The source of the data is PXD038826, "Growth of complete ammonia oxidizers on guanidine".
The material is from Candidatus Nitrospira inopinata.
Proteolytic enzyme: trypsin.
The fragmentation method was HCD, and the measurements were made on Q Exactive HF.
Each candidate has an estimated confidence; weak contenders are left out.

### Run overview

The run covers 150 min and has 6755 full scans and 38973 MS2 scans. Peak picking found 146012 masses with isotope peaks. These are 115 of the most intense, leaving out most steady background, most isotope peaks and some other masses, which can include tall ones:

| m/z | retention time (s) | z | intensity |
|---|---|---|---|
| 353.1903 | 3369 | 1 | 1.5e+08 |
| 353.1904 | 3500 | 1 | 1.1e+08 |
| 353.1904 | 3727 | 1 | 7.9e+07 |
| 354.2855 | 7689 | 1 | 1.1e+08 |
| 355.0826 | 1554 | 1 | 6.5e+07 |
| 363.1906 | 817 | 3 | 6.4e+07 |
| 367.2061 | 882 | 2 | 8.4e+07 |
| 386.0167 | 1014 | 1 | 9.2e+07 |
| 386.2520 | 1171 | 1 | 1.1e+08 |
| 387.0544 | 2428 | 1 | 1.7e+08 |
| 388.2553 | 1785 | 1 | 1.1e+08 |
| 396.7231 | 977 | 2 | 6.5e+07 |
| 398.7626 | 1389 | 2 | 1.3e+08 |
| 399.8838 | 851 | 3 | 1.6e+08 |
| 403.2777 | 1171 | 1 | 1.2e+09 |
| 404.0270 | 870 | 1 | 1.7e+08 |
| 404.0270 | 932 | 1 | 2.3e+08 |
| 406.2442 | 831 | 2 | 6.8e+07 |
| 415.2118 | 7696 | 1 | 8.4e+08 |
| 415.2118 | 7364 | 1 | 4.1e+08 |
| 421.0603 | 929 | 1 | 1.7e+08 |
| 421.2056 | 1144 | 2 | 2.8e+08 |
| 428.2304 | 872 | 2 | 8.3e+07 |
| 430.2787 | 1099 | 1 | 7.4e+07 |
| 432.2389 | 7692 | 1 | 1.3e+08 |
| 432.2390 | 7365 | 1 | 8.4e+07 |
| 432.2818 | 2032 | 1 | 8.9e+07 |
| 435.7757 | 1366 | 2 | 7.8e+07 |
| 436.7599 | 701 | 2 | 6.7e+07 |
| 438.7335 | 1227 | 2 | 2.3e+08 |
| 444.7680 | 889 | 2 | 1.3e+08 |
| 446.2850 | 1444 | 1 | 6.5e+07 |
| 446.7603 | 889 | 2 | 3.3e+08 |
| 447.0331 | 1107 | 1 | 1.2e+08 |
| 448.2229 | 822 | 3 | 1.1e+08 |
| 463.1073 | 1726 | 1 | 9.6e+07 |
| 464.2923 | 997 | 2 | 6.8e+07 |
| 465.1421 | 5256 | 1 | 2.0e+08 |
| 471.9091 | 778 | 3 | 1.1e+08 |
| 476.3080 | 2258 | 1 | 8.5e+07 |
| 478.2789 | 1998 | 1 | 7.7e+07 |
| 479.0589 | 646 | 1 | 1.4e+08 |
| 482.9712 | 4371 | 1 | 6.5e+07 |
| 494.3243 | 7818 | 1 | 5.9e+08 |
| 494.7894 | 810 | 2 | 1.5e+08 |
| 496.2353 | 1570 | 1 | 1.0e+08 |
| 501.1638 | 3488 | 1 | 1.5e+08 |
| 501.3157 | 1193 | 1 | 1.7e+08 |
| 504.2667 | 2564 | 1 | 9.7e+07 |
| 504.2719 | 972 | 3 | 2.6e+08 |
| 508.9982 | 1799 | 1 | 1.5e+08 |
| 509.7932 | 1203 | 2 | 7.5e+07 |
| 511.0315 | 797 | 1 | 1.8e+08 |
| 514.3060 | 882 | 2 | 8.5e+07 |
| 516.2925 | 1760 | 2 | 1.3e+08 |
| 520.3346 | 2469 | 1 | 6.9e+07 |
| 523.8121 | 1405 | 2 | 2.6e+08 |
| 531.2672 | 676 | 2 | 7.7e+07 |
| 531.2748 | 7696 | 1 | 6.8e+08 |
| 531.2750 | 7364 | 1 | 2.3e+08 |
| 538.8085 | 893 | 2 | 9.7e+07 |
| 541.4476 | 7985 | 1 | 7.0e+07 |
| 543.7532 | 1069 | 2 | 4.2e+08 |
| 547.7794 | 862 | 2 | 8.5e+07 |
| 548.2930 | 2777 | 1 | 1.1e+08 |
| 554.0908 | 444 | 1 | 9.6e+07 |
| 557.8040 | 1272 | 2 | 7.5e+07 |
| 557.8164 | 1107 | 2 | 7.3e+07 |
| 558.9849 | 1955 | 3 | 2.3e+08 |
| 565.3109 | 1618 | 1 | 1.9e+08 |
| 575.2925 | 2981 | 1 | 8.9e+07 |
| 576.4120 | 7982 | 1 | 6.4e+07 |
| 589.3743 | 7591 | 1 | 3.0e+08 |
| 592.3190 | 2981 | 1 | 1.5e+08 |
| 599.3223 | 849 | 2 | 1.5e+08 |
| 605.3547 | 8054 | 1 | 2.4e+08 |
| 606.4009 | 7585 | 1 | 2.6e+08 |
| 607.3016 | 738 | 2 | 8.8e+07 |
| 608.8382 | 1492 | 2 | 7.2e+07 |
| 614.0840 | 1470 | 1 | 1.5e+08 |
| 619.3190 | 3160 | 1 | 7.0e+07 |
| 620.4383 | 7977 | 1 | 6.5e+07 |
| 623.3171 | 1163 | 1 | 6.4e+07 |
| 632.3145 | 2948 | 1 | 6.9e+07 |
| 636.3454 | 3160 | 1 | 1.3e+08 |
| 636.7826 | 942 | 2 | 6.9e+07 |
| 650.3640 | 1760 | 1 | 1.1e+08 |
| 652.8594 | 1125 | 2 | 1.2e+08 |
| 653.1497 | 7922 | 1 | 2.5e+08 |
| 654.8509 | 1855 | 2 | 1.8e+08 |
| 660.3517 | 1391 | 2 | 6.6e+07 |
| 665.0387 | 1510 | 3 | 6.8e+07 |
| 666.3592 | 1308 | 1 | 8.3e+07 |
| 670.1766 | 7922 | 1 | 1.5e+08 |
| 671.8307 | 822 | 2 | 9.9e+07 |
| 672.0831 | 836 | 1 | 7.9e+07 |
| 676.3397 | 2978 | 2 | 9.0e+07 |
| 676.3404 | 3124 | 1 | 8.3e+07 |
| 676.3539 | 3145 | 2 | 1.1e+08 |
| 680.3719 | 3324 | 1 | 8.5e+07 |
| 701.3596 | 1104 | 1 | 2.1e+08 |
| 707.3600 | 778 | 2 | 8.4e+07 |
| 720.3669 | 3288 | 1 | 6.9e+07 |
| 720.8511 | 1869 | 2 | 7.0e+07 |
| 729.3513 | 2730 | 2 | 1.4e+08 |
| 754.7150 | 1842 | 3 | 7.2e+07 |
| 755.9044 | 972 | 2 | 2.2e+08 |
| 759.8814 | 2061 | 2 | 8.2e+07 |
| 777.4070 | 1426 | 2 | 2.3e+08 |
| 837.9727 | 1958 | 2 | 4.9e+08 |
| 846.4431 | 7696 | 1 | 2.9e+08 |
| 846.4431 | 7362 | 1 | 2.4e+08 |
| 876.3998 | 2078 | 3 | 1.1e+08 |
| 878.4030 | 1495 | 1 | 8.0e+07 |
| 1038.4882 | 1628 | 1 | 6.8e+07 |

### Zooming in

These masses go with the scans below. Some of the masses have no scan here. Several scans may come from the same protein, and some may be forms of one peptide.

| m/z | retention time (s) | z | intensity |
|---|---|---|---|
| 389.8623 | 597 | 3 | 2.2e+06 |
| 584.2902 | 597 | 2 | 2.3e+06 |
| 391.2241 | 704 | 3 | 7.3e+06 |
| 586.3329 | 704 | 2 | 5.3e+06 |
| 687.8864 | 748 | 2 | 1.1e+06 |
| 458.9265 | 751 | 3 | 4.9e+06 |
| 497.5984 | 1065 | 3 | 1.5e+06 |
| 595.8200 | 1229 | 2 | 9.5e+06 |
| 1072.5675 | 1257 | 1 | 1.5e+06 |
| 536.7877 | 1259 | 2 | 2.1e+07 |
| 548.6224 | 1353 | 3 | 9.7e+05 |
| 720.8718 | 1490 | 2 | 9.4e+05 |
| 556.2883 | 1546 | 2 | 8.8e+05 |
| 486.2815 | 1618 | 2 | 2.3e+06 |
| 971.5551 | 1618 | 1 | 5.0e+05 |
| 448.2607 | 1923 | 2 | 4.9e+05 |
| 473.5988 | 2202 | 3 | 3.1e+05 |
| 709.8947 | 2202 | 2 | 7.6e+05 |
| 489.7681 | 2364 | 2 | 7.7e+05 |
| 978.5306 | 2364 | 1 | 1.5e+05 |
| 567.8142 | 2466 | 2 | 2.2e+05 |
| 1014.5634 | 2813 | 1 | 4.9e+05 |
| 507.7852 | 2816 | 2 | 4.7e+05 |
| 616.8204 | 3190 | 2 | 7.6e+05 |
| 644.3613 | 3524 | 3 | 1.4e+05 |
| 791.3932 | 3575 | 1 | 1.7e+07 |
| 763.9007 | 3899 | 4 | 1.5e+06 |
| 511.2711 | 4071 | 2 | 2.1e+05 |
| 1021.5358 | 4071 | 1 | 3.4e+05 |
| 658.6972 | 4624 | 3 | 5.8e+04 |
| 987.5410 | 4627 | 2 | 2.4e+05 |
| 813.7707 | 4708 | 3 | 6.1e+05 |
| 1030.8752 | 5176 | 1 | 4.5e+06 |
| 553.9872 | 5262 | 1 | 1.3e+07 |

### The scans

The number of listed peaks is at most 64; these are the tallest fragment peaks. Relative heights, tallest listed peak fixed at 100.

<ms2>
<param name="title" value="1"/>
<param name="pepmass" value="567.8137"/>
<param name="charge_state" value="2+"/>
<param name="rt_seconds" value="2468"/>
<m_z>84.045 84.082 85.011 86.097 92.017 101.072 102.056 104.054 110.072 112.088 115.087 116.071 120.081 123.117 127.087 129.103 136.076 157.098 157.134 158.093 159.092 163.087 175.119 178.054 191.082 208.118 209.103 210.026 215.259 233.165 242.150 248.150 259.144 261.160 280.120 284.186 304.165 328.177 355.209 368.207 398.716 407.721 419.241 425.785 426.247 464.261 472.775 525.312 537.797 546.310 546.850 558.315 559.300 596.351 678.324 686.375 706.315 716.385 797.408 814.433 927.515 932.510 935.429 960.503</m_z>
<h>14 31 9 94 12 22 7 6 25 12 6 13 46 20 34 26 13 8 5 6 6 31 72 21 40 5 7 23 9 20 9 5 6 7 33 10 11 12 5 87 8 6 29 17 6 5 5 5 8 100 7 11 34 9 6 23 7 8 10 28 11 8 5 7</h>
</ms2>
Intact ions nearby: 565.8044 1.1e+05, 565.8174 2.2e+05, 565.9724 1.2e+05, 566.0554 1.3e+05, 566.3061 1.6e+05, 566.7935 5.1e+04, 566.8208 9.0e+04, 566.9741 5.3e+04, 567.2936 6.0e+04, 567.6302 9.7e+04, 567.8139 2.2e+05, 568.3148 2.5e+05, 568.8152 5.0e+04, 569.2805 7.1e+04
Peptide call: (carb)-FLQQRPFR
Est. probability: 0.90
Peaks accounted for: imm(Q-NH3) (84.045); imm(L/I) (86.097); imm(Q) (101.072); imm(R-NH3) (112.088); imm(F) (120.081); y1-NH3 (158.093); a1 (163.087); y1 (175.119); b1 (191.082); b2 (304.165); y6-NH3(2+) (407.721); y3 (419.241); y7-NH3(2+) (464.261); y7(2+) (472.775); y4-NH3 (558.315); precursor-NH3(2+) (559.300); y5-NH3 (686.375); b5 (716.385); y6-NH3 (814.433); y7-NH3 (927.515); a7 (932.510); b7 (960.503)

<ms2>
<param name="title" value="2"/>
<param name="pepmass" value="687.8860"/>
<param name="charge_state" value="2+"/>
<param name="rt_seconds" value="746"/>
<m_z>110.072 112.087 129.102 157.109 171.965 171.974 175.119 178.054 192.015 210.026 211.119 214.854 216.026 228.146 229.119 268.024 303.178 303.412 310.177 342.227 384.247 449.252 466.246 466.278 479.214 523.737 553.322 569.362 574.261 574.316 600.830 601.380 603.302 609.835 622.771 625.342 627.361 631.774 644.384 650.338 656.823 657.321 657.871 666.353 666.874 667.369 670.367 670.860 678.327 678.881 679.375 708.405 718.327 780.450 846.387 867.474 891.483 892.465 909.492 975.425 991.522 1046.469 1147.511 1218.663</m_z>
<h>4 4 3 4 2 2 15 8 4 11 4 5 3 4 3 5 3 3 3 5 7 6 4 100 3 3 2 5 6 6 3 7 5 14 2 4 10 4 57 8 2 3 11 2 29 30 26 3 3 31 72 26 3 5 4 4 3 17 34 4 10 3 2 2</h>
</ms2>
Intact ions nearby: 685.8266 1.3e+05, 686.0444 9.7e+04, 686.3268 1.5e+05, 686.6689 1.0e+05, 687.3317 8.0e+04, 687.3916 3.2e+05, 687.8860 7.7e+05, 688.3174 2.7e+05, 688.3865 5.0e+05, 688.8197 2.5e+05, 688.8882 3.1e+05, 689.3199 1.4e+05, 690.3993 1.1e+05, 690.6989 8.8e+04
Peptide call: ARRPADLEPPPR
Est. probability: 0.99
Peaks accounted for: imm(R-NH3) (112.087); y1-H2O (157.109); y1 (175.119); b2-NH3 (211.119); b2 (228.146); b3 (384.247); y4-NH3 (449.252); y4 (466.278); y10(2+) (574.316); b11(2+) (600.830); b6-NH3 (650.338); b6 (667.369); precursor-H2O(2+) (678.881); precursor-NH3(2+) (679.375); y6 (708.405); b7 (780.450); b8-H2O (891.483); b8-NH3 (892.465); b8 (909.492); y9 (991.522)
Probably co-isolated: IDTAEQDHYAGR, charge 2, m/z 688.32; its peaks: b2 (229.119); y3 (303.178); y5 (603.302); y6 (718.327); y7 (846.387); y8 (975.425); y9 (1046.469); y10 (1147.511)

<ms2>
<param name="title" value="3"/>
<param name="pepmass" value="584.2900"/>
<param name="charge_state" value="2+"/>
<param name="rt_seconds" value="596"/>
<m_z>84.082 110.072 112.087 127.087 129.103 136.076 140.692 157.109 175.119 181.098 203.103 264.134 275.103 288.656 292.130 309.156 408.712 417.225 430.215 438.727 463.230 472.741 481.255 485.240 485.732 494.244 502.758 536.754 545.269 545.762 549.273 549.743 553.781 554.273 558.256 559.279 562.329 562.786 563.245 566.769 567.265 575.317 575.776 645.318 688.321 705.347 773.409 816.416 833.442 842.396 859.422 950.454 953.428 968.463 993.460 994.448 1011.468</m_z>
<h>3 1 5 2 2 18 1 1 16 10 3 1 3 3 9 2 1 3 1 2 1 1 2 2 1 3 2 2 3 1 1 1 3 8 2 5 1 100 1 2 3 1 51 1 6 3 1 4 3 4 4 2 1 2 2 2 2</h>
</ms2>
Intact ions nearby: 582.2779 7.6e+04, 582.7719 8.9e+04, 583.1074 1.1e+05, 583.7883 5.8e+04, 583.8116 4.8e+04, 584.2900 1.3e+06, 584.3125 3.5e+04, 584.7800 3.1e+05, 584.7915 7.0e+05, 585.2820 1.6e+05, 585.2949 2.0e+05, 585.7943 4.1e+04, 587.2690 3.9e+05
Peptide call: YQK(carb)EGGMRR
Est. probability: 0.85
Competing matches: none of these [0.15]
Peaks accounted for: imm(R-NH3) (112.087); imm(Y) (136.076); y1-H2O (157.109); y1 (175.119); a2 (264.134); b2-NH3 (275.103); y5(2+) (288.656); b2 (292.130); y7-NH3(2+) (430.215); y7(2+) (438.727); b3 (463.230); y8-NH3(2+) (494.244); y8(2+) (502.758); y5-NH3 (559.279); precursor-NH3(2+) (575.776); y6-NH3 (688.321); y6 (705.347); y7-NH3 (859.422); b8 (993.460)

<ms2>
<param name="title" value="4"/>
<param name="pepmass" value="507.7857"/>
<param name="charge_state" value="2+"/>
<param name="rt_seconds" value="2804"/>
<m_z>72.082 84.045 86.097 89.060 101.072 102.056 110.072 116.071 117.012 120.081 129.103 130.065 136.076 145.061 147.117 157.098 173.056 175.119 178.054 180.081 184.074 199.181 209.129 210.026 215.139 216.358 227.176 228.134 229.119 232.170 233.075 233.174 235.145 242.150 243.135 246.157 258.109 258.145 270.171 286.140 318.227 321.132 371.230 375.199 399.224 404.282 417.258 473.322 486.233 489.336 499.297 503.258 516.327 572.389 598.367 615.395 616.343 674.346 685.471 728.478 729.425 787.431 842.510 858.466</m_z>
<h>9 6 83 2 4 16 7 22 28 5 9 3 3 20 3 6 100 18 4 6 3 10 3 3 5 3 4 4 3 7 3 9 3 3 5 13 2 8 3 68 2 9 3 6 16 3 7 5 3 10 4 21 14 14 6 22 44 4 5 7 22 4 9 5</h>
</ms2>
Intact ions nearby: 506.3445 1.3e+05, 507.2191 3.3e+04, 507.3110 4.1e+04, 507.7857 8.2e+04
Peptide call: (carb)-ELLLQEAR
Est. probability: 0.90
Peaks accounted for: imm(E-H2O) (84.045); imm(L/I) (86.097); imm(Q) (101.072); imm(E) (102.056); a1 (145.061); b1 (173.056); y1 (175.119); int. LL-CO (199.181); int. LL (227.176); int. LQ (242.150); y2 (246.157); int. QE (258.109); a2 (258.145); b2 (286.140); a3 (371.230); y3 (375.199); b3 (399.224); y4-NH3 (486.233); y4 (503.258); y5 (616.343); y6 (729.425); y7 (842.510)

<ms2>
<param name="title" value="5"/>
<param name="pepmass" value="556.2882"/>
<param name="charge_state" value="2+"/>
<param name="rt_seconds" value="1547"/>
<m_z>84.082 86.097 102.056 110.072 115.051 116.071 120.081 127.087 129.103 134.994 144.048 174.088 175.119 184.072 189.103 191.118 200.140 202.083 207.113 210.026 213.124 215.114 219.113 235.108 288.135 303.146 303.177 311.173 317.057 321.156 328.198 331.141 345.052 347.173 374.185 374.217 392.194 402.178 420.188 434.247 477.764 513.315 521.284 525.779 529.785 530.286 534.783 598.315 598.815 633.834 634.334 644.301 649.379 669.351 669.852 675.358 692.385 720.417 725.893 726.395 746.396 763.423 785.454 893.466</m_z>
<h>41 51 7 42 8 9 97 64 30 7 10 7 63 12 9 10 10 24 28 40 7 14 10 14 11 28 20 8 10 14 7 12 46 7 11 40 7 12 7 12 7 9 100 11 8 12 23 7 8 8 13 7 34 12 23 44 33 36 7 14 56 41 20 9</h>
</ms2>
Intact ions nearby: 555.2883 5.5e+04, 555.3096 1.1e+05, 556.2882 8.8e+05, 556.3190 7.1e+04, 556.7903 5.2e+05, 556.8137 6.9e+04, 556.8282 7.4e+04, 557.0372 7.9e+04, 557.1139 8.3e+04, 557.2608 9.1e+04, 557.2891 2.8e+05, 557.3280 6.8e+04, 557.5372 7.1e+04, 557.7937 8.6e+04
Peptide call: GGSFAK(carb)FAQR
Est. probability: 0.90
Peaks accounted for: b2 (115.051); imm(F) (120.081); a3 (174.088); y1 (175.119); b3-H2O (184.072); int. FA-CO (191.118); b3 (202.083); int. SF-CO (207.113); int. FA (219.113); int. SF (235.108); y2 (303.177); b4-H2O (331.141); int. FAQ (347.173); y3 (374.217); a5 (392.194); b5-H2O (402.178); b5 (420.188); y4 (521.284); y5-NH3 (675.358); y5 (692.385); y6-NH3 (746.396); y6 (763.423); y7-NH3 (893.466)

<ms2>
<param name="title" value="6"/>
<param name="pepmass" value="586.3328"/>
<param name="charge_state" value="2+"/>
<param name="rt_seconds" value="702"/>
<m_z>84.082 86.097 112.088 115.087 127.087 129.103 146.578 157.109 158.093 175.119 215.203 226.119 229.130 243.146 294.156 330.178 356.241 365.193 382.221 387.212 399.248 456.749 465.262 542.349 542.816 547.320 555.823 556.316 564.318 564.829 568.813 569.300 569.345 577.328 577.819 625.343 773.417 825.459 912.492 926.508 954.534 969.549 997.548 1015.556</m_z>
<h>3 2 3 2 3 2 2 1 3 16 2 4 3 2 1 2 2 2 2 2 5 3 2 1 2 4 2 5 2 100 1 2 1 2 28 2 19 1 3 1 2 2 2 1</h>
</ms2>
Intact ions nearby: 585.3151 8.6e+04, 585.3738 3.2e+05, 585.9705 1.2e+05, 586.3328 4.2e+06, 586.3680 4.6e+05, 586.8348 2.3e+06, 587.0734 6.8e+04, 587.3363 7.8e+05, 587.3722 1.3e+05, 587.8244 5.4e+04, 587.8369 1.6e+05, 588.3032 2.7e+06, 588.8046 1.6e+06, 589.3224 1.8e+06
Peptide call: AK(carb)RPESLTAR
Est. probability: 0.75
Competing matches: (carb)-AKRPESLTAR [0.15]
Localization is not certain.
Peaks accounted for, assuming the first: imm(L/I) (86.097); imm(R-NH3) (112.088); y1-H2O (157.109); y1-NH3 (158.093); y1 (175.119); b2-NH3 (226.119); y2-NH3 (229.130); b2 (243.146); y3-NH3 (330.178); b3-NH3 (382.221); y7(2+) (387.212); b3 (399.248); y8-NH3(2+) (456.749); y8(2+) (465.262); y5 (547.320); precursor-H2O(2+) (577.328); precursor-NH3(2+) (577.819); b5 (625.343); y7 (773.417); b7 (825.459); y8-NH3 (912.492); b8 (926.508); a9 (969.549); b9 (997.548)

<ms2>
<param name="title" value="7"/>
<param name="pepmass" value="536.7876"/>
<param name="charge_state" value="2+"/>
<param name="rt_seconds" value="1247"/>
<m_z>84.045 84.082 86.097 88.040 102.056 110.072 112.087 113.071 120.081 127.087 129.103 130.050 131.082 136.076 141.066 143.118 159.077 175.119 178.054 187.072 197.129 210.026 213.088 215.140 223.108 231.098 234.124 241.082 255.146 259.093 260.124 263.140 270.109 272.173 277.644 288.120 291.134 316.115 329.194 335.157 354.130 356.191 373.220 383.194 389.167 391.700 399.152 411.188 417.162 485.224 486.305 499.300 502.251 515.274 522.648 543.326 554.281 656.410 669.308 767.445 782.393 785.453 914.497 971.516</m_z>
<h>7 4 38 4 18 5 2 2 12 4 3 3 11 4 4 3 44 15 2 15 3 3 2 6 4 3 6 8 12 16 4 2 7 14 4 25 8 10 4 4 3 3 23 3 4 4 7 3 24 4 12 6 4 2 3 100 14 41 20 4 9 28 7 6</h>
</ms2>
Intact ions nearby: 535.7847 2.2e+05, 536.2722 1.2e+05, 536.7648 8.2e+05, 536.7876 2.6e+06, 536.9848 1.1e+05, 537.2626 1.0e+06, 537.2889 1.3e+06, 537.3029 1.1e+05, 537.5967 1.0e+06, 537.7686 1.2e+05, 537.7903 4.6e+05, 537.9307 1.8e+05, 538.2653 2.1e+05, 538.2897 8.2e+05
Peptide call: TGEEIGITPR
Est. probability: 0.99
Peaks accounted for: imm(E-H2O) (84.045); imm(L/I) (86.097); imm(E) (102.056); imm(R-NH3) (112.087); a2 (131.082); b2-H2O (141.066); b2 (159.077); y1 (175.119); int. GE (187.072); int. IT-H2O (197.129); int. IT (215.140); int. EE-CO (231.098); int. EE-H2O (241.082); y2-NH3 (255.146); int. EE (259.093); a3 (260.124); b3-H2O (270.109); y2 (272.173); b3 (288.120); int. GEE (316.115); y3-NH3 (356.191); y3 (373.220); a4 (389.167); b4-H2O (399.152); b4 (417.162); y4 (486.305); y5 (543.326); y6 (656.410); y7-H2O (767.445); y7 (785.453); y8 (914.497); y9 (971.516)

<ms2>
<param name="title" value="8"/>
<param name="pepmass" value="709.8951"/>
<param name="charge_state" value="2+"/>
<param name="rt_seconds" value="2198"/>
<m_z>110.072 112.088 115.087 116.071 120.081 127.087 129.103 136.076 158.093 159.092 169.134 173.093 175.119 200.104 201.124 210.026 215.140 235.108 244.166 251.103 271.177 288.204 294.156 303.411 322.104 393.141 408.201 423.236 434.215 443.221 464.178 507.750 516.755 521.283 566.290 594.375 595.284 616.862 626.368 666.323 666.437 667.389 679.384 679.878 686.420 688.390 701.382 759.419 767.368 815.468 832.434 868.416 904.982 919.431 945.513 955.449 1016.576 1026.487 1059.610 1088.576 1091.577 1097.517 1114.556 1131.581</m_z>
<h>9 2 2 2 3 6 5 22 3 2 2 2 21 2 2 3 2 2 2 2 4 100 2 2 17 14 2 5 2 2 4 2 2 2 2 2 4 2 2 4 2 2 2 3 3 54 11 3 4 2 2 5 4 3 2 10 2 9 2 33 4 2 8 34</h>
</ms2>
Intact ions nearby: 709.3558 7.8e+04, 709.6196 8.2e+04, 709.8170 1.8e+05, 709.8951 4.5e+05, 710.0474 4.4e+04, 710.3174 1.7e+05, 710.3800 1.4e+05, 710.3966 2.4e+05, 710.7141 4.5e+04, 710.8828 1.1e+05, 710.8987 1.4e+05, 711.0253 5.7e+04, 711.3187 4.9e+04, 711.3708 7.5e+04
Peptide call: K(carb)RFEEVIADIR
Est. probability: 0.75
Competing matches: none of these [0.25]
Peaks accounted for: imm(R-NH3) (112.088); imm(F) (120.081); y1-NH3 (158.093); y1 (175.119); y2-NH3 (271.177); y2 (288.204); b9(2+) (566.290); y6 (686.420); precursor-NH3(2+) (701.382); y7 (815.468); b6 (832.434); b7 (945.513); y9 (1091.577); b9-NH3 (1114.556); b9 (1131.581)

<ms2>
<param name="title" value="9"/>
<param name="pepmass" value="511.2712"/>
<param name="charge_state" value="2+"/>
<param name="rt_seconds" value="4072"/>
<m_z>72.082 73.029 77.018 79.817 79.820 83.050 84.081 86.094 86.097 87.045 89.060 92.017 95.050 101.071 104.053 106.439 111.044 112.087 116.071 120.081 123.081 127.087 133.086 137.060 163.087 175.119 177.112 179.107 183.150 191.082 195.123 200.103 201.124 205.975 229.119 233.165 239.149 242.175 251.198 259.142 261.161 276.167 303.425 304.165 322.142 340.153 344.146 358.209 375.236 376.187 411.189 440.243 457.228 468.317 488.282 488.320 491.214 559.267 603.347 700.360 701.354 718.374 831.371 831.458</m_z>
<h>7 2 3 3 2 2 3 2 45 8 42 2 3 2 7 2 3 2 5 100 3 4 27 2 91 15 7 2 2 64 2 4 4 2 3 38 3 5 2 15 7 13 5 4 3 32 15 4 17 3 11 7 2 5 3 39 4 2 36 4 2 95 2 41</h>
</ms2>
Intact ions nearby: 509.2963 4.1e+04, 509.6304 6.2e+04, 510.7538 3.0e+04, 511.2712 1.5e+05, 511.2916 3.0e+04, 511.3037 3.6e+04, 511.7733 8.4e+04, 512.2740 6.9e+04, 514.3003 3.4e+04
Peptide call: (carb)-FLDDLVTR
Est. probability: 0.90
Peaks accounted for: imm(V) (72.082); imm(L/I) (86.097); imm(R-NH3) (112.087); imm(F) (120.081); a1 (163.087); y1 (175.119); b1 (191.082); int. VT (201.124); int. LD (229.119); y2-NH3 (259.142); y2 (276.167); b2 (304.165); int. LDD (344.146); y3-NH3 (358.209); y3 (375.236); int. LDDL (457.228); y4 (488.320); y5 (603.347); y6-H2O (700.360); y6-NH3 (701.354); y6 (718.374); y7 (831.458)

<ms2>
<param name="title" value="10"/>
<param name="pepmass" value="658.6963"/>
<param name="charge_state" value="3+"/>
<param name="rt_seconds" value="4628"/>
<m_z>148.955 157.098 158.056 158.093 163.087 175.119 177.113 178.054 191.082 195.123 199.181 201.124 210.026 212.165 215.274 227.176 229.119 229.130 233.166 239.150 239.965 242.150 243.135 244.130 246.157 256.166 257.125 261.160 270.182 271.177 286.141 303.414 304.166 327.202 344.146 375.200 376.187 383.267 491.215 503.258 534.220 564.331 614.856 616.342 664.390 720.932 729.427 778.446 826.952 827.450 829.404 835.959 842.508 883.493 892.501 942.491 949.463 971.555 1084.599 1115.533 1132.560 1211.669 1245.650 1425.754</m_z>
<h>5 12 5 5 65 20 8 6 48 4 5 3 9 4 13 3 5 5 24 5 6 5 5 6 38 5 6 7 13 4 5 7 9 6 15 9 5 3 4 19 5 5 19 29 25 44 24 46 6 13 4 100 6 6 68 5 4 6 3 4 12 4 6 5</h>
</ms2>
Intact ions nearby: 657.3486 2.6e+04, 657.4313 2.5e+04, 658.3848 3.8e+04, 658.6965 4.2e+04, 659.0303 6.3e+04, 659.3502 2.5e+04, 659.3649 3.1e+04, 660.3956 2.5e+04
Relative to scan 9, the neutral mass is about 952.54 Da heavier. The peaks in common include scan 9's b1, b2 and y1.
Peptide call: (carb)-FLDDLVTRELLLQEAR
Est. probability: 0.90
Peaks accounted for: y1-NH3 (158.093); a1 (163.087); y1 (175.119); b1 (191.082); int. LL-CO (199.181); int. VT (201.124); int. LL (227.176); int. LD (229.119); y2-NH3 (229.130); int. LQ (242.150); int. EL (243.135); y2 (246.157); b2 (304.166); int. LDD (344.146); y3 (375.200); y4 (503.258); b4 (534.220); y9(2+) (564.331); y10(2+) (614.856); y5 (616.342); y11(2+) (664.390); y12(2+) (720.932); y6 (729.427); y13(2+) (778.446); y14-H2O(2+) (826.952); y14-NH3(2+) (827.450); b7-H2O (829.404); y14(2+) (835.959); y7 (842.508); y15-H2O(2+) (883.493); y15(2+) (892.501); y8 (971.555); b9-NH3 (1115.533); b9 (1132.560); y10-NH3 (1211.669); b10 (1245.650)

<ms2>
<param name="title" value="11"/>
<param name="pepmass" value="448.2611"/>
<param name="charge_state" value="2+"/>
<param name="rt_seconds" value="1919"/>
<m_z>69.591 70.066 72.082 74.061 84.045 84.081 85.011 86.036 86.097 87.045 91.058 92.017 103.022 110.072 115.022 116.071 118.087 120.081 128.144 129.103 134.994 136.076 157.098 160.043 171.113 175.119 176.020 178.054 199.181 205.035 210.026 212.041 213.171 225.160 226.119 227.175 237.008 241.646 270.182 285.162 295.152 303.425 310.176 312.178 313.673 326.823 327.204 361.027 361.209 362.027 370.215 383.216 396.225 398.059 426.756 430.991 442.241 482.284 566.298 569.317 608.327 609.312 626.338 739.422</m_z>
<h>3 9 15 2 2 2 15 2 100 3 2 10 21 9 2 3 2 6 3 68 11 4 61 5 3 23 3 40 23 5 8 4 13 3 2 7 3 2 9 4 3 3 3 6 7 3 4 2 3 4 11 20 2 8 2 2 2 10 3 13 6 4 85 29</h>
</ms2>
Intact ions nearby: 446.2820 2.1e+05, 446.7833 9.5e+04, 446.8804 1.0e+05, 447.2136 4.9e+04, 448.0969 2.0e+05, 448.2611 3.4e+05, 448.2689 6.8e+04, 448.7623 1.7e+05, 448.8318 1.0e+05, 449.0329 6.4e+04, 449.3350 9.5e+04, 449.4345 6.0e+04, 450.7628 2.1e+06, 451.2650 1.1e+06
Peptide call: (carb)-LLGSVAHR
Est. probability: 0.85
Competing matches: none of these [0.15]
Peaks accounted for: imm(V) (72.082); imm(L/I) (86.097); imm(H) (110.072); a1 (129.103); b1 (157.098); int. LG (171.113); y1 (175.119); y4(2+) (241.646); b2 (270.182); y5(2+) (285.162); y2-NH3 (295.152); y2 (312.178); y6(2+) (313.673); b3 (327.204); y7(2+) (370.215); y3 (383.216); b4-H2O (396.225); y4 (482.284); y5 (569.317); y6-H2O (608.327); y6-NH3 (609.312); y6 (626.338); y7 (739.422)

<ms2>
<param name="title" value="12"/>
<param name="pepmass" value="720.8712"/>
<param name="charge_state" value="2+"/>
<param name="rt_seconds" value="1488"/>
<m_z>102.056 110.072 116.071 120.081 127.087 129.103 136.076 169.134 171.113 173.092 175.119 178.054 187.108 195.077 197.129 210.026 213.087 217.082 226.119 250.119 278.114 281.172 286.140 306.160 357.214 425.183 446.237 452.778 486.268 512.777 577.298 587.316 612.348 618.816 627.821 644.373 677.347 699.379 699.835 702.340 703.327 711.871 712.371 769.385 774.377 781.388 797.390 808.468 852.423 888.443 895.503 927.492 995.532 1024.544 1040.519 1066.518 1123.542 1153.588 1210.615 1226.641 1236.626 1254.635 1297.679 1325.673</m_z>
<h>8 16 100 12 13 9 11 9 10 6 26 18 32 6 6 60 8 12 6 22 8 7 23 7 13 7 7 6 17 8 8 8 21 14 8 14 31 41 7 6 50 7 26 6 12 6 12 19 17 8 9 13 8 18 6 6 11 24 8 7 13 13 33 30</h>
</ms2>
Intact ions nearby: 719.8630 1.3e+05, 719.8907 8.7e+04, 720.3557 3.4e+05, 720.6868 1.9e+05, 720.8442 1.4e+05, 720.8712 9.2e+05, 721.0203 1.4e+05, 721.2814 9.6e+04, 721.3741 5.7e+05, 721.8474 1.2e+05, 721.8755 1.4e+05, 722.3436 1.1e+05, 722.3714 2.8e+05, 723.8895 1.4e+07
Peptide call: LGDVARPVSEETAP
Est. probability: 0.99
Peaks accounted for: imm(E) (102.056); y1 (116.071); b2 (171.113); y2 (187.108); b3 (286.140); b10(2+) (512.777); b11(2+) (577.298); b6 (612.348); b12-H2O(2+) (618.816); b12(2+) (627.821); precursor-H2O(2+) (711.871); b8 (808.468); b9 (895.503); b10 (1024.544); b11 (1153.588); a12 (1226.641); b12-H2O (1236.626); b12 (1254.635); a13 (1297.679); b13 (1325.673)

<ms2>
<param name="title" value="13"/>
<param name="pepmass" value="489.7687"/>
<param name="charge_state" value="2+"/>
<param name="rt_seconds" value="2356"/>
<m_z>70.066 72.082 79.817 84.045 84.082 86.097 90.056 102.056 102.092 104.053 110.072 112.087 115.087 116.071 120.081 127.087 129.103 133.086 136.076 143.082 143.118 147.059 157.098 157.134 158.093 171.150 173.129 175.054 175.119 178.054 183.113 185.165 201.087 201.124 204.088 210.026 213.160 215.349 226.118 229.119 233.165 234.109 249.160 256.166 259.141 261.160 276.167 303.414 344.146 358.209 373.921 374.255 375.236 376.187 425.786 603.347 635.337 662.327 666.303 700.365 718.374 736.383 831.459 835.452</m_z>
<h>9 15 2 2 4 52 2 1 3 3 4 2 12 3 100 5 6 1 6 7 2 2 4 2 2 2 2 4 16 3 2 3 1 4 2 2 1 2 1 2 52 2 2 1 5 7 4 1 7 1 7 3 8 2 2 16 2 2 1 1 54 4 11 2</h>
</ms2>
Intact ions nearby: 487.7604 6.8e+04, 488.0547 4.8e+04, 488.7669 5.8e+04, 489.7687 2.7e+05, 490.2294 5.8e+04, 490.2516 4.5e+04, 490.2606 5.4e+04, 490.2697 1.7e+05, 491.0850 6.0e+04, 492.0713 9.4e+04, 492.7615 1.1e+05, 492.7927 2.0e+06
Against scan 9, the neutral mass is about 43.00 Da lighter. The peaks in common include scan 9's y1, y2, y3, y5, y6 and y7. Shifted by that mass: that scan's b2 to 261.160.
Peptide call: FLDDLVTR
Est. probability: 0.90
Peaks accounted for: imm(V) (72.082); imm(L/I) (86.097); imm(R-NH3) (112.087); imm(F) (120.081); y1-NH3 (158.093); int. VT-CO (173.129); y1 (175.119); int. VT-H2O (183.113); int. LV-CO (185.165); int. VT (201.124); int. LV (213.160); int. LD (229.119); a2 (233.165); y2-NH3 (259.141); b2 (261.160); y2 (276.167); int. LDD (344.146); y3-NH3 (358.209); y3 (375.236); b3 (376.187); y5 (603.347); y6-H2O (700.365); y6 (718.374); y7 (831.459)

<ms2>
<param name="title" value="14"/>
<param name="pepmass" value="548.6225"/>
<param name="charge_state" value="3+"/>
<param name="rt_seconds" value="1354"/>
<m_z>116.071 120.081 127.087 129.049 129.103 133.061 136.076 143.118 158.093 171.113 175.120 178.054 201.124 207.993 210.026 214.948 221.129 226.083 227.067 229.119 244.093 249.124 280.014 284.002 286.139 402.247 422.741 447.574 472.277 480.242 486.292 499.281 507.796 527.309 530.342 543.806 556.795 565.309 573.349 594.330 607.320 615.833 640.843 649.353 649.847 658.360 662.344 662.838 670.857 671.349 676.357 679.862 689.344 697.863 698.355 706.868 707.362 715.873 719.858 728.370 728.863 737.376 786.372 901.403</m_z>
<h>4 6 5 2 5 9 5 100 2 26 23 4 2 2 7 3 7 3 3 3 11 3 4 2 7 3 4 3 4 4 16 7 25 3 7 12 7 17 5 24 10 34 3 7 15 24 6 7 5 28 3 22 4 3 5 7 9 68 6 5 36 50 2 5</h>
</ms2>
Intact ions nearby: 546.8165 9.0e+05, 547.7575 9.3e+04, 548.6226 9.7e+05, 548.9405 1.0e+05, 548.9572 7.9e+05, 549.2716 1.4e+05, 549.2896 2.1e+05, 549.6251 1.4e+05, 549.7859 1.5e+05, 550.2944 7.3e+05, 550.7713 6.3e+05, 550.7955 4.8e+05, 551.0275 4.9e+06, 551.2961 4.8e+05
Peptide call: GLDQTDAVRDK(carb)VQR
Est. probability: 0.80
Competing matches: none of these [0.20]
Peaks accounted for: a2 (143.118); y1-NH3 (158.093); b2 (171.113); y1 (175.120); int. LD-CO (201.124); int. LD (229.119); int. DQ (244.093); b3 (286.139); y3 (402.247); y6(2+) (422.741); y7(2+) (472.277); y8-NH3(2+) (499.281); y8(2+) (507.796); y9-NH3(2+) (556.795); y9(2+) (565.309); y4 (573.349); y10-NH3(2+) (607.320); y10(2+) (615.833); b12-H2O(2+) (662.344); y11-H2O(2+) (670.857); b12(2+) (671.349); y11(2+) (679.862); y12-H2O(2+) (728.370); y12-NH3(2+) (728.863); y12(2+) (737.376)

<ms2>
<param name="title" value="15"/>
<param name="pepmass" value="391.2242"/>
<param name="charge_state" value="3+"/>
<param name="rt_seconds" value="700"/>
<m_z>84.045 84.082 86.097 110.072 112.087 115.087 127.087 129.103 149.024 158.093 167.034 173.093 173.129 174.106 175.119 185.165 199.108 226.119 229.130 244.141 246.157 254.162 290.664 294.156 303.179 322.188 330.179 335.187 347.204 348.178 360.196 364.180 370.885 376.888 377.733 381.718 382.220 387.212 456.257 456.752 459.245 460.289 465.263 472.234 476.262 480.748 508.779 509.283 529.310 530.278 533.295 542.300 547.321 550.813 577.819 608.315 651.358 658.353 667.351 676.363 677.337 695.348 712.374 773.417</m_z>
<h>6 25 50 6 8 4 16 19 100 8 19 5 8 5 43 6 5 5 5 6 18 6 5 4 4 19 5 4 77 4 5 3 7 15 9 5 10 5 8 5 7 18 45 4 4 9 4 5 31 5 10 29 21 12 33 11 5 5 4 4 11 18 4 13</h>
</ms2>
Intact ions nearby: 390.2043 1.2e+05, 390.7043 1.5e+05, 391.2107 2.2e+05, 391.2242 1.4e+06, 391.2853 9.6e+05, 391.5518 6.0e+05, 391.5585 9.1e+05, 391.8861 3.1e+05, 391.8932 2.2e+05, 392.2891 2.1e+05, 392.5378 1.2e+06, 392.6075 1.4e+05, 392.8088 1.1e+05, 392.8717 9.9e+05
Peptide call: AK(carb)RPESLTAR
Est. probability: 0.65
Competing matches: (carb)-AKRPESLTAR [0.25]
Localization is not certain.
Peaks accounted for, assuming the first: imm(E-H2O) (84.045); imm(L/I) (86.097); imm(R-NH3) (112.087); y1-NH3 (158.093); int. TA (173.093); y3(2+) (174.106); y1 (175.119); b2-NH3 (226.119); y2-NH3 (229.130); y2 (246.157); int. RP (254.162); y3-NH3 (330.179); y3 (347.204); b6-NH3(2+) (348.178); b3-NH3 (382.220); y7(2+) (387.212); y8-H2O(2+) (456.257); y8-NH3(2+) (456.752); y4 (460.289); y8(2+) (465.263); y5-H2O (529.310); y9-NH3(2+) (542.300); y5 (547.321); y9(2+) (550.813); b5-NH3 (608.315); y6-H2O (658.353); y6 (676.363); b6-NH3 (695.348); b6 (712.374); y7 (773.417)

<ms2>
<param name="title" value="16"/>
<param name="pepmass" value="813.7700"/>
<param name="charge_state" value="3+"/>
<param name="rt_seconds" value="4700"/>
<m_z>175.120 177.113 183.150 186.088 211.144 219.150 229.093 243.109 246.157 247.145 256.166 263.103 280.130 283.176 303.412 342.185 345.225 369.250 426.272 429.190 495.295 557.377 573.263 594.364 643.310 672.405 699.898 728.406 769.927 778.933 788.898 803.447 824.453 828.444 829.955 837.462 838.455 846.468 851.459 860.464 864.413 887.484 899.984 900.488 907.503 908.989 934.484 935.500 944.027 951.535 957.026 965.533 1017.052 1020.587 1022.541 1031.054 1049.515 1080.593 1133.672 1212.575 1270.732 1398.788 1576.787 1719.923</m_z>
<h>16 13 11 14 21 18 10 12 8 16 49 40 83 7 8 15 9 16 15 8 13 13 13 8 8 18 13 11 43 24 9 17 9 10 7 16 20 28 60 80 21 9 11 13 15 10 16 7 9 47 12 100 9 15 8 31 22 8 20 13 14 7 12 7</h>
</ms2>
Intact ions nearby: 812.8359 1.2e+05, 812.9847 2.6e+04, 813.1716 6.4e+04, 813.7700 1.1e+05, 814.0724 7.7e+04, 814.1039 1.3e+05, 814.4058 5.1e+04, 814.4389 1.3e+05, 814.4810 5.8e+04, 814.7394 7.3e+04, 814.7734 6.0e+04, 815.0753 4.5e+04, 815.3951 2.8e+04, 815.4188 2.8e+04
Peptide call: (carb)-LVLGSVSHALLHQGTYPLMVFN
Est. probability: 0.80
Competing matches: none of these [0.20]
Peaks accounted for: int. PL-CO (183.150); int. QG (186.088); int. PL (211.144); int. VF-CO (219.150); int. VF (247.145); b2 (256.166); y2-NH3 (263.103); y2 (280.130); int. PLM (342.185); b3 (369.250); b4 (426.272); b5-H2O (495.295); b6-H2O (594.364); b13(2+) (699.898); b14(2+) (728.406); b15-H2O(2+) (769.927); b15(2+) (778.933); b16-H2O(2+) (851.459); b16(2+) (860.464); b17-H2O(2+) (899.984); b17-H2O(2+) isotope (900.488); b9 (907.503); b17(2+) (908.989); b18-NH3(2+) (957.026); b18(2+) (965.533); b10 (1020.587); b19-NH3(2+) (1022.541); b19(2+) (1031.054); b20(2+) (1080.593); b11 (1133.672); b12 (1270.732); b13 (1398.788); b16 (1719.923)

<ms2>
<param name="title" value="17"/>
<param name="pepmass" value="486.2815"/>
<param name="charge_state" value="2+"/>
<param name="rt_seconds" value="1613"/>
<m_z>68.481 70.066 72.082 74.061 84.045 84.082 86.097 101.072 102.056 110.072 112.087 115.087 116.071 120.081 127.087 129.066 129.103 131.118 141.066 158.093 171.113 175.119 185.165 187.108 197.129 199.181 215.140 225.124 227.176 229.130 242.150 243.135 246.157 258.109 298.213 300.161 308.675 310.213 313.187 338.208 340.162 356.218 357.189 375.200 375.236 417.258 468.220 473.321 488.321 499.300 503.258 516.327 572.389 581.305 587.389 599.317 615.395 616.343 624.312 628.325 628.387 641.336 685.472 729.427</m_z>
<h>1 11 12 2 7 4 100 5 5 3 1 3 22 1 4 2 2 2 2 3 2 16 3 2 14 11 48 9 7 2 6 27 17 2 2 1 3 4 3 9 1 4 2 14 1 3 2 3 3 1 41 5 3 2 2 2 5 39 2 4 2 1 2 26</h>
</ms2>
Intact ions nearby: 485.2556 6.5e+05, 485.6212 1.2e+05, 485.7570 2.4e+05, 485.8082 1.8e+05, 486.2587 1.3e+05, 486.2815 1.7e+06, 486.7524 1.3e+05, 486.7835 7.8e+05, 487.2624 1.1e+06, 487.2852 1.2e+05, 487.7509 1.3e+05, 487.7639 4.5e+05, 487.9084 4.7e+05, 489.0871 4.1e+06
Against scan 4, the neutral mass is about 43.01 Da lighter. The peaks in common include that scan's y1, y2, y3, y4, y5 and y6. Moved by the same mass: that scan's b2 to 243.135, b3 to 356.218.
Peptide call: ELLLQEAR
Est. probability: 0.99
Peaks accounted for: imm(E-H2O) (84.045); imm(L/I) (86.097); imm(Q) (101.072); a1 (102.056); imm(R-NH3) (112.087); y1-NH3 (158.093); y1 (175.119); int. LL-CO (199.181); a2 (215.140); b2-H2O (225.124); int. LL (227.176); y2-NH3 (229.130); int. LQ (242.150); b2 (243.135); y2 (246.157); int. QE (258.109); y5-NH3(2+) (300.161); y5(2+) (308.675); b3-H2O (338.208); b3 (356.218); y3-H2O (357.189); y3 (375.200); y4 (503.258); y5-NH3 (599.317); y5 (616.343); y6 (729.427)

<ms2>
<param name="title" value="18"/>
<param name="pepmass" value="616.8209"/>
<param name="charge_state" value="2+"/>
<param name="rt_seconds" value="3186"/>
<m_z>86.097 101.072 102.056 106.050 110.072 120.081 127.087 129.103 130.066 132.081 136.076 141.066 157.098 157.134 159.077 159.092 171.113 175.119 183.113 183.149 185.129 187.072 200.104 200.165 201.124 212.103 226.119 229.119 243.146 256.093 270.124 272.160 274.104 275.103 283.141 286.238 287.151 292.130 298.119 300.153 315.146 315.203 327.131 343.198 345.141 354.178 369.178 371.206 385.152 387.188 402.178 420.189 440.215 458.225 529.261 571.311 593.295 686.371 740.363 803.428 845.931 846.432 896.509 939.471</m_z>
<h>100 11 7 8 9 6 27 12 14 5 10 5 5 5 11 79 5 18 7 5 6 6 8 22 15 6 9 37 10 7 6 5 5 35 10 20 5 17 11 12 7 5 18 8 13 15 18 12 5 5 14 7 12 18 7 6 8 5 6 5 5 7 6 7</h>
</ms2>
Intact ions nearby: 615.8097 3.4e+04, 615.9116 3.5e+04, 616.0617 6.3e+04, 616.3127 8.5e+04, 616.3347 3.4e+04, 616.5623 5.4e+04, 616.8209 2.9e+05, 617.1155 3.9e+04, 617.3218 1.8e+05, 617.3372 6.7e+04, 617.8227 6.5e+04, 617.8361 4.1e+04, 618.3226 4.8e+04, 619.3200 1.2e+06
Peptide call: unknown

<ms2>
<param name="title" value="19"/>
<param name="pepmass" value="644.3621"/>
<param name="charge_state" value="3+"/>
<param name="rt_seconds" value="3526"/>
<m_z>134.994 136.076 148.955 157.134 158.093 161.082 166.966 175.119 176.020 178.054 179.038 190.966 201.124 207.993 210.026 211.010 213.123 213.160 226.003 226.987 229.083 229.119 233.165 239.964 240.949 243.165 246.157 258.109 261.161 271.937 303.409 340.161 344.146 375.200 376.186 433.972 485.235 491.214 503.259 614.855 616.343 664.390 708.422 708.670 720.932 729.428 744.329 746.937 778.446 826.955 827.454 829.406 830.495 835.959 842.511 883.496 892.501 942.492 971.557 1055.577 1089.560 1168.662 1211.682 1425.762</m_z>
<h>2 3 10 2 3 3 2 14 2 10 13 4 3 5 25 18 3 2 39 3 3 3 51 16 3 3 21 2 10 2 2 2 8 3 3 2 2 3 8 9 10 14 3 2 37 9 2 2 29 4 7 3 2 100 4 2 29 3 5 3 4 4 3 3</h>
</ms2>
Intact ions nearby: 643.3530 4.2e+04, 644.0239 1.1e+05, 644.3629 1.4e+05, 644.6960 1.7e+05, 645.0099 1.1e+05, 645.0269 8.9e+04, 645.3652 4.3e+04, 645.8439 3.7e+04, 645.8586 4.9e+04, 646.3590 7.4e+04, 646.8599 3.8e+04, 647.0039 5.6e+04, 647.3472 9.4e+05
Against scan 10, the neutral mass is about 43.00 Da lighter. Recurring here: scan 10's y7, y8, y10(2+), y11(2+), y12(2+), y13(2+), y14(2+) and y15(2+). Shifted by that mass: scan 10's b2 to 261.161, b4 to 491.214, b9 to 1089.560.
Peptide call: FLDDLVTRELLLQEAR
Est. probability: 0.99
Peaks accounted for: y1-NH3 (158.093); y1 (175.119); int. VT (201.124); int. LV (213.160); int. LD (229.119); a2 (233.165); y2 (246.157); int. QE (258.109); b2 (261.161); int. LDD (344.146); y3 (375.200); b3 (376.186); b4 (491.214); y4 (503.259); y10(2+) (614.855); y5 (616.343); y11(2+) (664.390); y12(2+) (720.932); y6 (729.428); y13(2+) (778.446); y14-H2O(2+) (826.955); y14-H2O(2+) isotope (827.454); y14(2+) (835.959); y7 (842.511); y15-H2O(2+) (883.496); y15(2+) (892.501); y8 (971.557); b9 (1089.560); y10-NH3 (1211.682)

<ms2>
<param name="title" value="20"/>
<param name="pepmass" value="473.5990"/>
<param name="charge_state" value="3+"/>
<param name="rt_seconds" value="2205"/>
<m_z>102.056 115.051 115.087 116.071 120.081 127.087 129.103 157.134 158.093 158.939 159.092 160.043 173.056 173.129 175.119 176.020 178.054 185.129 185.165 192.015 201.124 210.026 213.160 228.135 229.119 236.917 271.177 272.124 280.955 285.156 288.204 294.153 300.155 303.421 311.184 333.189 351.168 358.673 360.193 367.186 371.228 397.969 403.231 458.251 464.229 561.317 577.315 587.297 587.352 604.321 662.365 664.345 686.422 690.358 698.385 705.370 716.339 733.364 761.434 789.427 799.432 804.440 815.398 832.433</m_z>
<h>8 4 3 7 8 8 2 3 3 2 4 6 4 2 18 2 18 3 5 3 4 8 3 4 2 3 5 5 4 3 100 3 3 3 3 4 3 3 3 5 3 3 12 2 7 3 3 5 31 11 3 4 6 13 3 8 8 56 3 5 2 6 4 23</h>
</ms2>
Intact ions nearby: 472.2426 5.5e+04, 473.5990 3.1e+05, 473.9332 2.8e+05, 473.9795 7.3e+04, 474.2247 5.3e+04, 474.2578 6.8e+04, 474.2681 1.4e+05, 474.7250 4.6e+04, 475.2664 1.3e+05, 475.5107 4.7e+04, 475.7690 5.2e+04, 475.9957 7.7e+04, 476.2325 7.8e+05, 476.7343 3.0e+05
Peptide call: K(carb)RFEEVIADIR
Est. probability: 0.55
Competing matches: (carb)-KRFEEVIADIR [0.35]
Localization is not certain.
Peaks accounted for, assuming the first: imm(E) (102.056); imm(F) (120.081); int. IA-CO (157.134); y1-NH3 (158.093); y1 (175.119); int. IA (185.129); int. VI-CO (185.165); int. EV-CO (201.124); int. VI (213.160); int. EV (229.119); y2-NH3 (271.177); y2 (288.204); b4-NH3(2+) (294.153); int. IAD (300.155); b2-NH3 (311.184); b5-NH3(2+) (358.673); b5(2+) (367.186); y3 (403.231); b3-NH3 (458.251); b4-NH3 (587.297); y5 (587.352); b4 (604.321); y6 (686.422); a5 (705.370); b5-NH3 (716.339); b5 (733.364); a6 (804.440); b6-NH3 (815.398); b6 (832.433)

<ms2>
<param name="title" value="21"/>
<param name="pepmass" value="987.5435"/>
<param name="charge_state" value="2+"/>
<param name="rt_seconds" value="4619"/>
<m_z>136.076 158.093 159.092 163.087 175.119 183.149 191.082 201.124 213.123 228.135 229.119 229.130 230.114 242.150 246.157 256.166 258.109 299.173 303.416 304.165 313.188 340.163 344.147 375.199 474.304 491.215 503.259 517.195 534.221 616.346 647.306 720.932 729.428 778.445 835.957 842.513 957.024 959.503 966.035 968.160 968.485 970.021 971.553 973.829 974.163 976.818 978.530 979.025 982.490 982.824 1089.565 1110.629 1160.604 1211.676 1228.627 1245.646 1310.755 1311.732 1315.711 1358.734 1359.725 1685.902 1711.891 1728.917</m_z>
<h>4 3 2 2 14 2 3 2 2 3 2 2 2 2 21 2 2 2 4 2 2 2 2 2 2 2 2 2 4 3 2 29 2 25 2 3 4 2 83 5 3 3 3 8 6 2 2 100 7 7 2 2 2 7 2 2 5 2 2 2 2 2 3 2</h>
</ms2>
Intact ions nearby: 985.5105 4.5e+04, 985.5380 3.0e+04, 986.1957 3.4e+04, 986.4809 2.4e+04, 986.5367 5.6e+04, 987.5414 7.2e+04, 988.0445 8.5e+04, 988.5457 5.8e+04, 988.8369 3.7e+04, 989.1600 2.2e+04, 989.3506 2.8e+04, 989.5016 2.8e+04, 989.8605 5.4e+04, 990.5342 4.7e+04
Same neutral mass as scan 10, in a different charge state and at about the same time. The peaks in common include scan 10's y4, y5, y6, y7, y8, y12(2+), y13(2+) and y14(2+).
Peptide call: (carb)-FLDDLVTRELLLQEAR
Est. probability: 0.85
Competing matches: none of these [0.15]
Peaks accounted for: y1-NH3 (158.093); a1 (163.087); y1 (175.119); b1 (191.082); int. VT (201.124); int. LD (229.119); y2-NH3 (229.130); int. QE-CO (230.114); int. LQ (242.150); y2 (246.157); int. QE (258.109); b2 (304.165); int. LDD (344.147); y3 (375.199); y4 (503.259); b4 (534.221); y5 (616.346); b5 (647.306); y12(2+) (720.932); y6 (729.428); y13(2+) (778.445); y14(2+) (835.957); y7 (842.513); y8 (971.553); precursor-H2O(2+) (978.530); precursor-NH3(2+) (979.025); y9-NH3 (1110.629); y10-NH3 (1211.676); b10-NH3 (1228.627); b10 (1245.646); y11-NH3 (1310.755); b11 (1358.734); b14-NH3 (1711.891); b14 (1728.917)

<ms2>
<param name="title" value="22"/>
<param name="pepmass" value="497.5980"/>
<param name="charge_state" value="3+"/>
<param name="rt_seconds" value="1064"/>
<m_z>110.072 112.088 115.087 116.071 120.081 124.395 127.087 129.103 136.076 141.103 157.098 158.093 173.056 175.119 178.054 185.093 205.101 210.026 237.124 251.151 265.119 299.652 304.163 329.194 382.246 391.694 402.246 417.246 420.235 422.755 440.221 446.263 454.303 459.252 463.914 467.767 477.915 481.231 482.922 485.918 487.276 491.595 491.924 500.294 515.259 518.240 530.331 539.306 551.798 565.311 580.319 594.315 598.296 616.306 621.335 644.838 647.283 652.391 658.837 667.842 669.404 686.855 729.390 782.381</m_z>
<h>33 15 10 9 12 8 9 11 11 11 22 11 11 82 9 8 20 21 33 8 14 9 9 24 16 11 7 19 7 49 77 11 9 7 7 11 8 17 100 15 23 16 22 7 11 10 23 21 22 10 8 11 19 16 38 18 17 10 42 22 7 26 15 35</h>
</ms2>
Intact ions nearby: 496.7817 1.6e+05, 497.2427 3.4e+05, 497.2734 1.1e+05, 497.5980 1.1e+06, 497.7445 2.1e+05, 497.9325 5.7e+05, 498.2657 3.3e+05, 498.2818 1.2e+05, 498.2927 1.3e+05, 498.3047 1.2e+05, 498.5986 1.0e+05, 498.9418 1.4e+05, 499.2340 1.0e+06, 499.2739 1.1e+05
Peptide call: TMREEGTRLLER
Est. probability: 0.99
Peaks accounted for: imm(R-NH3) (112.088); y1-NH3 (158.093); y1 (175.119); a2 (205.101); y2 (304.163); y3 (417.246); y10(3+) (420.235); y7(2+) (422.755); y11(3+) (463.914); b8(2+) (481.231); y8(2+) (487.276); precursor-H2O(3+) (491.595); precursor-NH3(3+) (491.924); b4 (518.240); y4 (530.331); y9(2+) (551.798); b10(2+) (594.315); y10-NH3(2+) (621.335); b5 (647.283); b11(2+) (658.837); y5-NH3 (669.404); y11-NH3(2+) (686.855)

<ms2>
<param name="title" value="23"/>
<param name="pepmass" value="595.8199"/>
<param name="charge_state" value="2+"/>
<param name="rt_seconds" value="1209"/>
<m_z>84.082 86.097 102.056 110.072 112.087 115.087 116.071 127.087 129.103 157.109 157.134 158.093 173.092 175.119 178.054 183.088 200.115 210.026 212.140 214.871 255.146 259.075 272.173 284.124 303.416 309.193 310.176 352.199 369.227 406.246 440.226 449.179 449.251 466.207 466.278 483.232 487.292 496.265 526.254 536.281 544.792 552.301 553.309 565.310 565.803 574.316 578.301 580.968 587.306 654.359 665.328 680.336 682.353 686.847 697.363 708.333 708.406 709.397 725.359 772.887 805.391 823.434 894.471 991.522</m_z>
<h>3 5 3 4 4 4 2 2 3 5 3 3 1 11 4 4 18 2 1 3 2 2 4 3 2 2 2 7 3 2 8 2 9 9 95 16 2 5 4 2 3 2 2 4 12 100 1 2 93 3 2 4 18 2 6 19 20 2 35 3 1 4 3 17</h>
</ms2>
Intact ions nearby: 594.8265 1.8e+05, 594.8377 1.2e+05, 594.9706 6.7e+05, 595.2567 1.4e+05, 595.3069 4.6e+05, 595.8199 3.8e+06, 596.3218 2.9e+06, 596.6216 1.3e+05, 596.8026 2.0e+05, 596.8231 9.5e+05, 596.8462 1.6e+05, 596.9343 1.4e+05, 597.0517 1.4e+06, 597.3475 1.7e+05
Against scan 2, this peptide measures about 184.13 Da lighter. Recurring here: scan 2's y1, y4, y6 and y9. Moved by the same mass: scan 2's b3 to 200.115 (b1 here), b6 to 483.232 (b4 here), b8 to 725.359 (b6 here).
Peptide call: (carb)-RPADLEPPPR
Est. probability: 0.85
Competing matches: none of these [0.15]
Peaks accounted for: imm(L/I) (86.097); imm(E) (102.056); imm(R-NH3) (112.087); y1-H2O (157.109); y1-NH3 (158.093); y1 (175.119); b1 (200.115); y2-NH3 (255.146); y2 (272.173); int. PAD (284.124); y3-NH3 (352.199); y3 (369.227); y4-NH3 (449.251); b4-NH3 (466.207); y4 (466.278); b4 (483.232); y9(2+) (496.265); int. PADLE (526.254); b5-H2O (578.301); precursor-NH3(2+) (587.306); a6 (697.363); b6-NH3 (708.333); y6 (708.406); b6 (725.359); b7-NH3 (805.391); y7 (823.434); y8 (894.471); y9 (991.522)

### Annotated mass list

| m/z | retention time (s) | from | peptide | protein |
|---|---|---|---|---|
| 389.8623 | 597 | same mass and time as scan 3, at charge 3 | YQK(carb)EGGMRR | peptidylprolyl isomerase (A0A0S4KVQ5) |
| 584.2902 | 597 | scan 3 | YQK(carb)EGGMRR | peptidylprolyl isomerase (A0A0S4KVQ5) |
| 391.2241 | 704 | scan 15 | AK(carb)RPESLTAR (site uncertain) | Transcriptional regulator, LuxR family (A0A0S4KP28) |
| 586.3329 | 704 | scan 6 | AK(carb)RPESLTAR (site uncertain) | Transcriptional regulator, LuxR family (A0A0S4KP28) |
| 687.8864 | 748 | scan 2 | ARRPADLEPPPR | Transcriptional regulator, LuxR family (A0A0S4KP28) |
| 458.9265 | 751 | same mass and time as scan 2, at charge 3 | ARRPADLEPPPR | Transcriptional regulator, LuxR family (A0A0S4KP28) |
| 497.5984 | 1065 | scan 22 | TMREEGTRLLER | Putative Universal stress protein (A0A0S4KV56) |
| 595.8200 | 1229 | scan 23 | (carb)-RPADLEPPPR | Transcriptional regulator, LuxR family (A0A0S4KP28) |
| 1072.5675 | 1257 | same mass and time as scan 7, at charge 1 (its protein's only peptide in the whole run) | TGEEIGITPR | ihfA (rests on one peptide) |
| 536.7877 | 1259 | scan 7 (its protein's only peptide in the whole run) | TGEEIGITPR | ihfA (rests on one peptide) |
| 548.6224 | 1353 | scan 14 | GLDQTDAVRDK(carb)VQR (uncertain) | peptidylprolyl isomerase (A0A0S4KVQ5), if the peptide is right |
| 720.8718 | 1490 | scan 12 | LGDVARPVSEETAP | peptidylprolyl isomerase (A0A0S4KVQ5) |
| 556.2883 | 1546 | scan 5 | GGSFAK(carb)FAQR | peptidylprolyl isomerase (A0A0S4KVQ5) |
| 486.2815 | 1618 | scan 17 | ELLLQEAR | peptidylprolyl isomerase (A0A0S4KVQ5) |
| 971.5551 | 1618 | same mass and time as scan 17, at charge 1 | ELLLQEAR | peptidylprolyl isomerase (A0A0S4KVQ5) |
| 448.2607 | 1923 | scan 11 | (carb)-LLGSVAHR | Putative Universal stress protein (A0A0S4KV56) |
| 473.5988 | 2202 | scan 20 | K(carb)RFEEVIADIR (site uncertain) | peptidylprolyl isomerase (A0A0S4KVQ5) |
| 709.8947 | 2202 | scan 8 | K(carb)RFEEVIADIR (uncertain) | peptidylprolyl isomerase (A0A0S4KVQ5), if the peptide is right |
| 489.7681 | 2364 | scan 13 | FLDDLVTR | peptidylprolyl isomerase (A0A0S4KVQ5) |
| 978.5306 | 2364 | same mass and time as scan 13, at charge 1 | FLDDLVTR | peptidylprolyl isomerase (A0A0S4KVQ5) |
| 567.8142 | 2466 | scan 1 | (carb)-FLQQRPFR | Putative Universal stress protein (A0A0S4KV56) |
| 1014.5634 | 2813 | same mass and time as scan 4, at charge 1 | (carb)-ELLLQEAR | peptidylprolyl isomerase (A0A0S4KVQ5) |
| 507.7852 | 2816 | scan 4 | (carb)-ELLLQEAR | peptidylprolyl isomerase (A0A0S4KVQ5) |
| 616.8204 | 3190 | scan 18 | unknown | - |
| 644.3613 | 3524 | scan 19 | FLDDLVTRELLLQEAR | peptidylprolyl isomerase (A0A0S4KVQ5) |
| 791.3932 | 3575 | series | probably a PEG-type polymer or detergent, one of a series 44.026 Da apart in neutral mass | - |
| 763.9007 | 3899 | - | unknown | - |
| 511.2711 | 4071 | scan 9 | (carb)-FLDDLVTR | peptidylprolyl isomerase (A0A0S4KVQ5) |
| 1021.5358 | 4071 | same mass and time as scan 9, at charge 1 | (carb)-FLDDLVTR | peptidylprolyl isomerase (A0A0S4KVQ5) |
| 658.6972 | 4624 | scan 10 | (carb)-FLDDLVTRELLLQEAR | peptidylprolyl isomerase (A0A0S4KVQ5) |
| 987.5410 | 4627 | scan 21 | (carb)-FLDDLVTRELLLQEAR | peptidylprolyl isomerase (A0A0S4KVQ5) |
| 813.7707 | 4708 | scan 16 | (carb)-LVLGSVSHALLHQGTYPLMVFN (uncertain) | Putative Universal stress protein (A0A0S4KV56), if the peptide is right |
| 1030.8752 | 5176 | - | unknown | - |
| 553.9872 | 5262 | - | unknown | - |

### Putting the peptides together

- Scans 1, 11 and 22: 3 peptides of Putative Universal stress protein (NITINOP_0546, A0A0S4KV56, Candidatus Nitrospira). These scans cover residues 60-71, 122-129 and 167-174 of its 287 residues. Scan 16 may belong here too.
- Scans 2, 6, 15 and 23: 3 peptides of Transcriptional regulator, LuxR family (NITINOP_1144, A0A0S4KP28, Candidatus Nitrospira). These scans cover residues 10-31 of its 91 residues.
- Scans 3, 4, 5, 9, 10, 12, 13, 17, 19, 20 and 21: 7 peptides of peptidylprolyl isomerase (NITINOP_1468, A0A0S4KVQ5, Candidatus Nitrospira). These scans cover residues 82-106, 188-197, 279-289 and 296-309 of its 311 residues. Scans 8 and 14 may belong here too.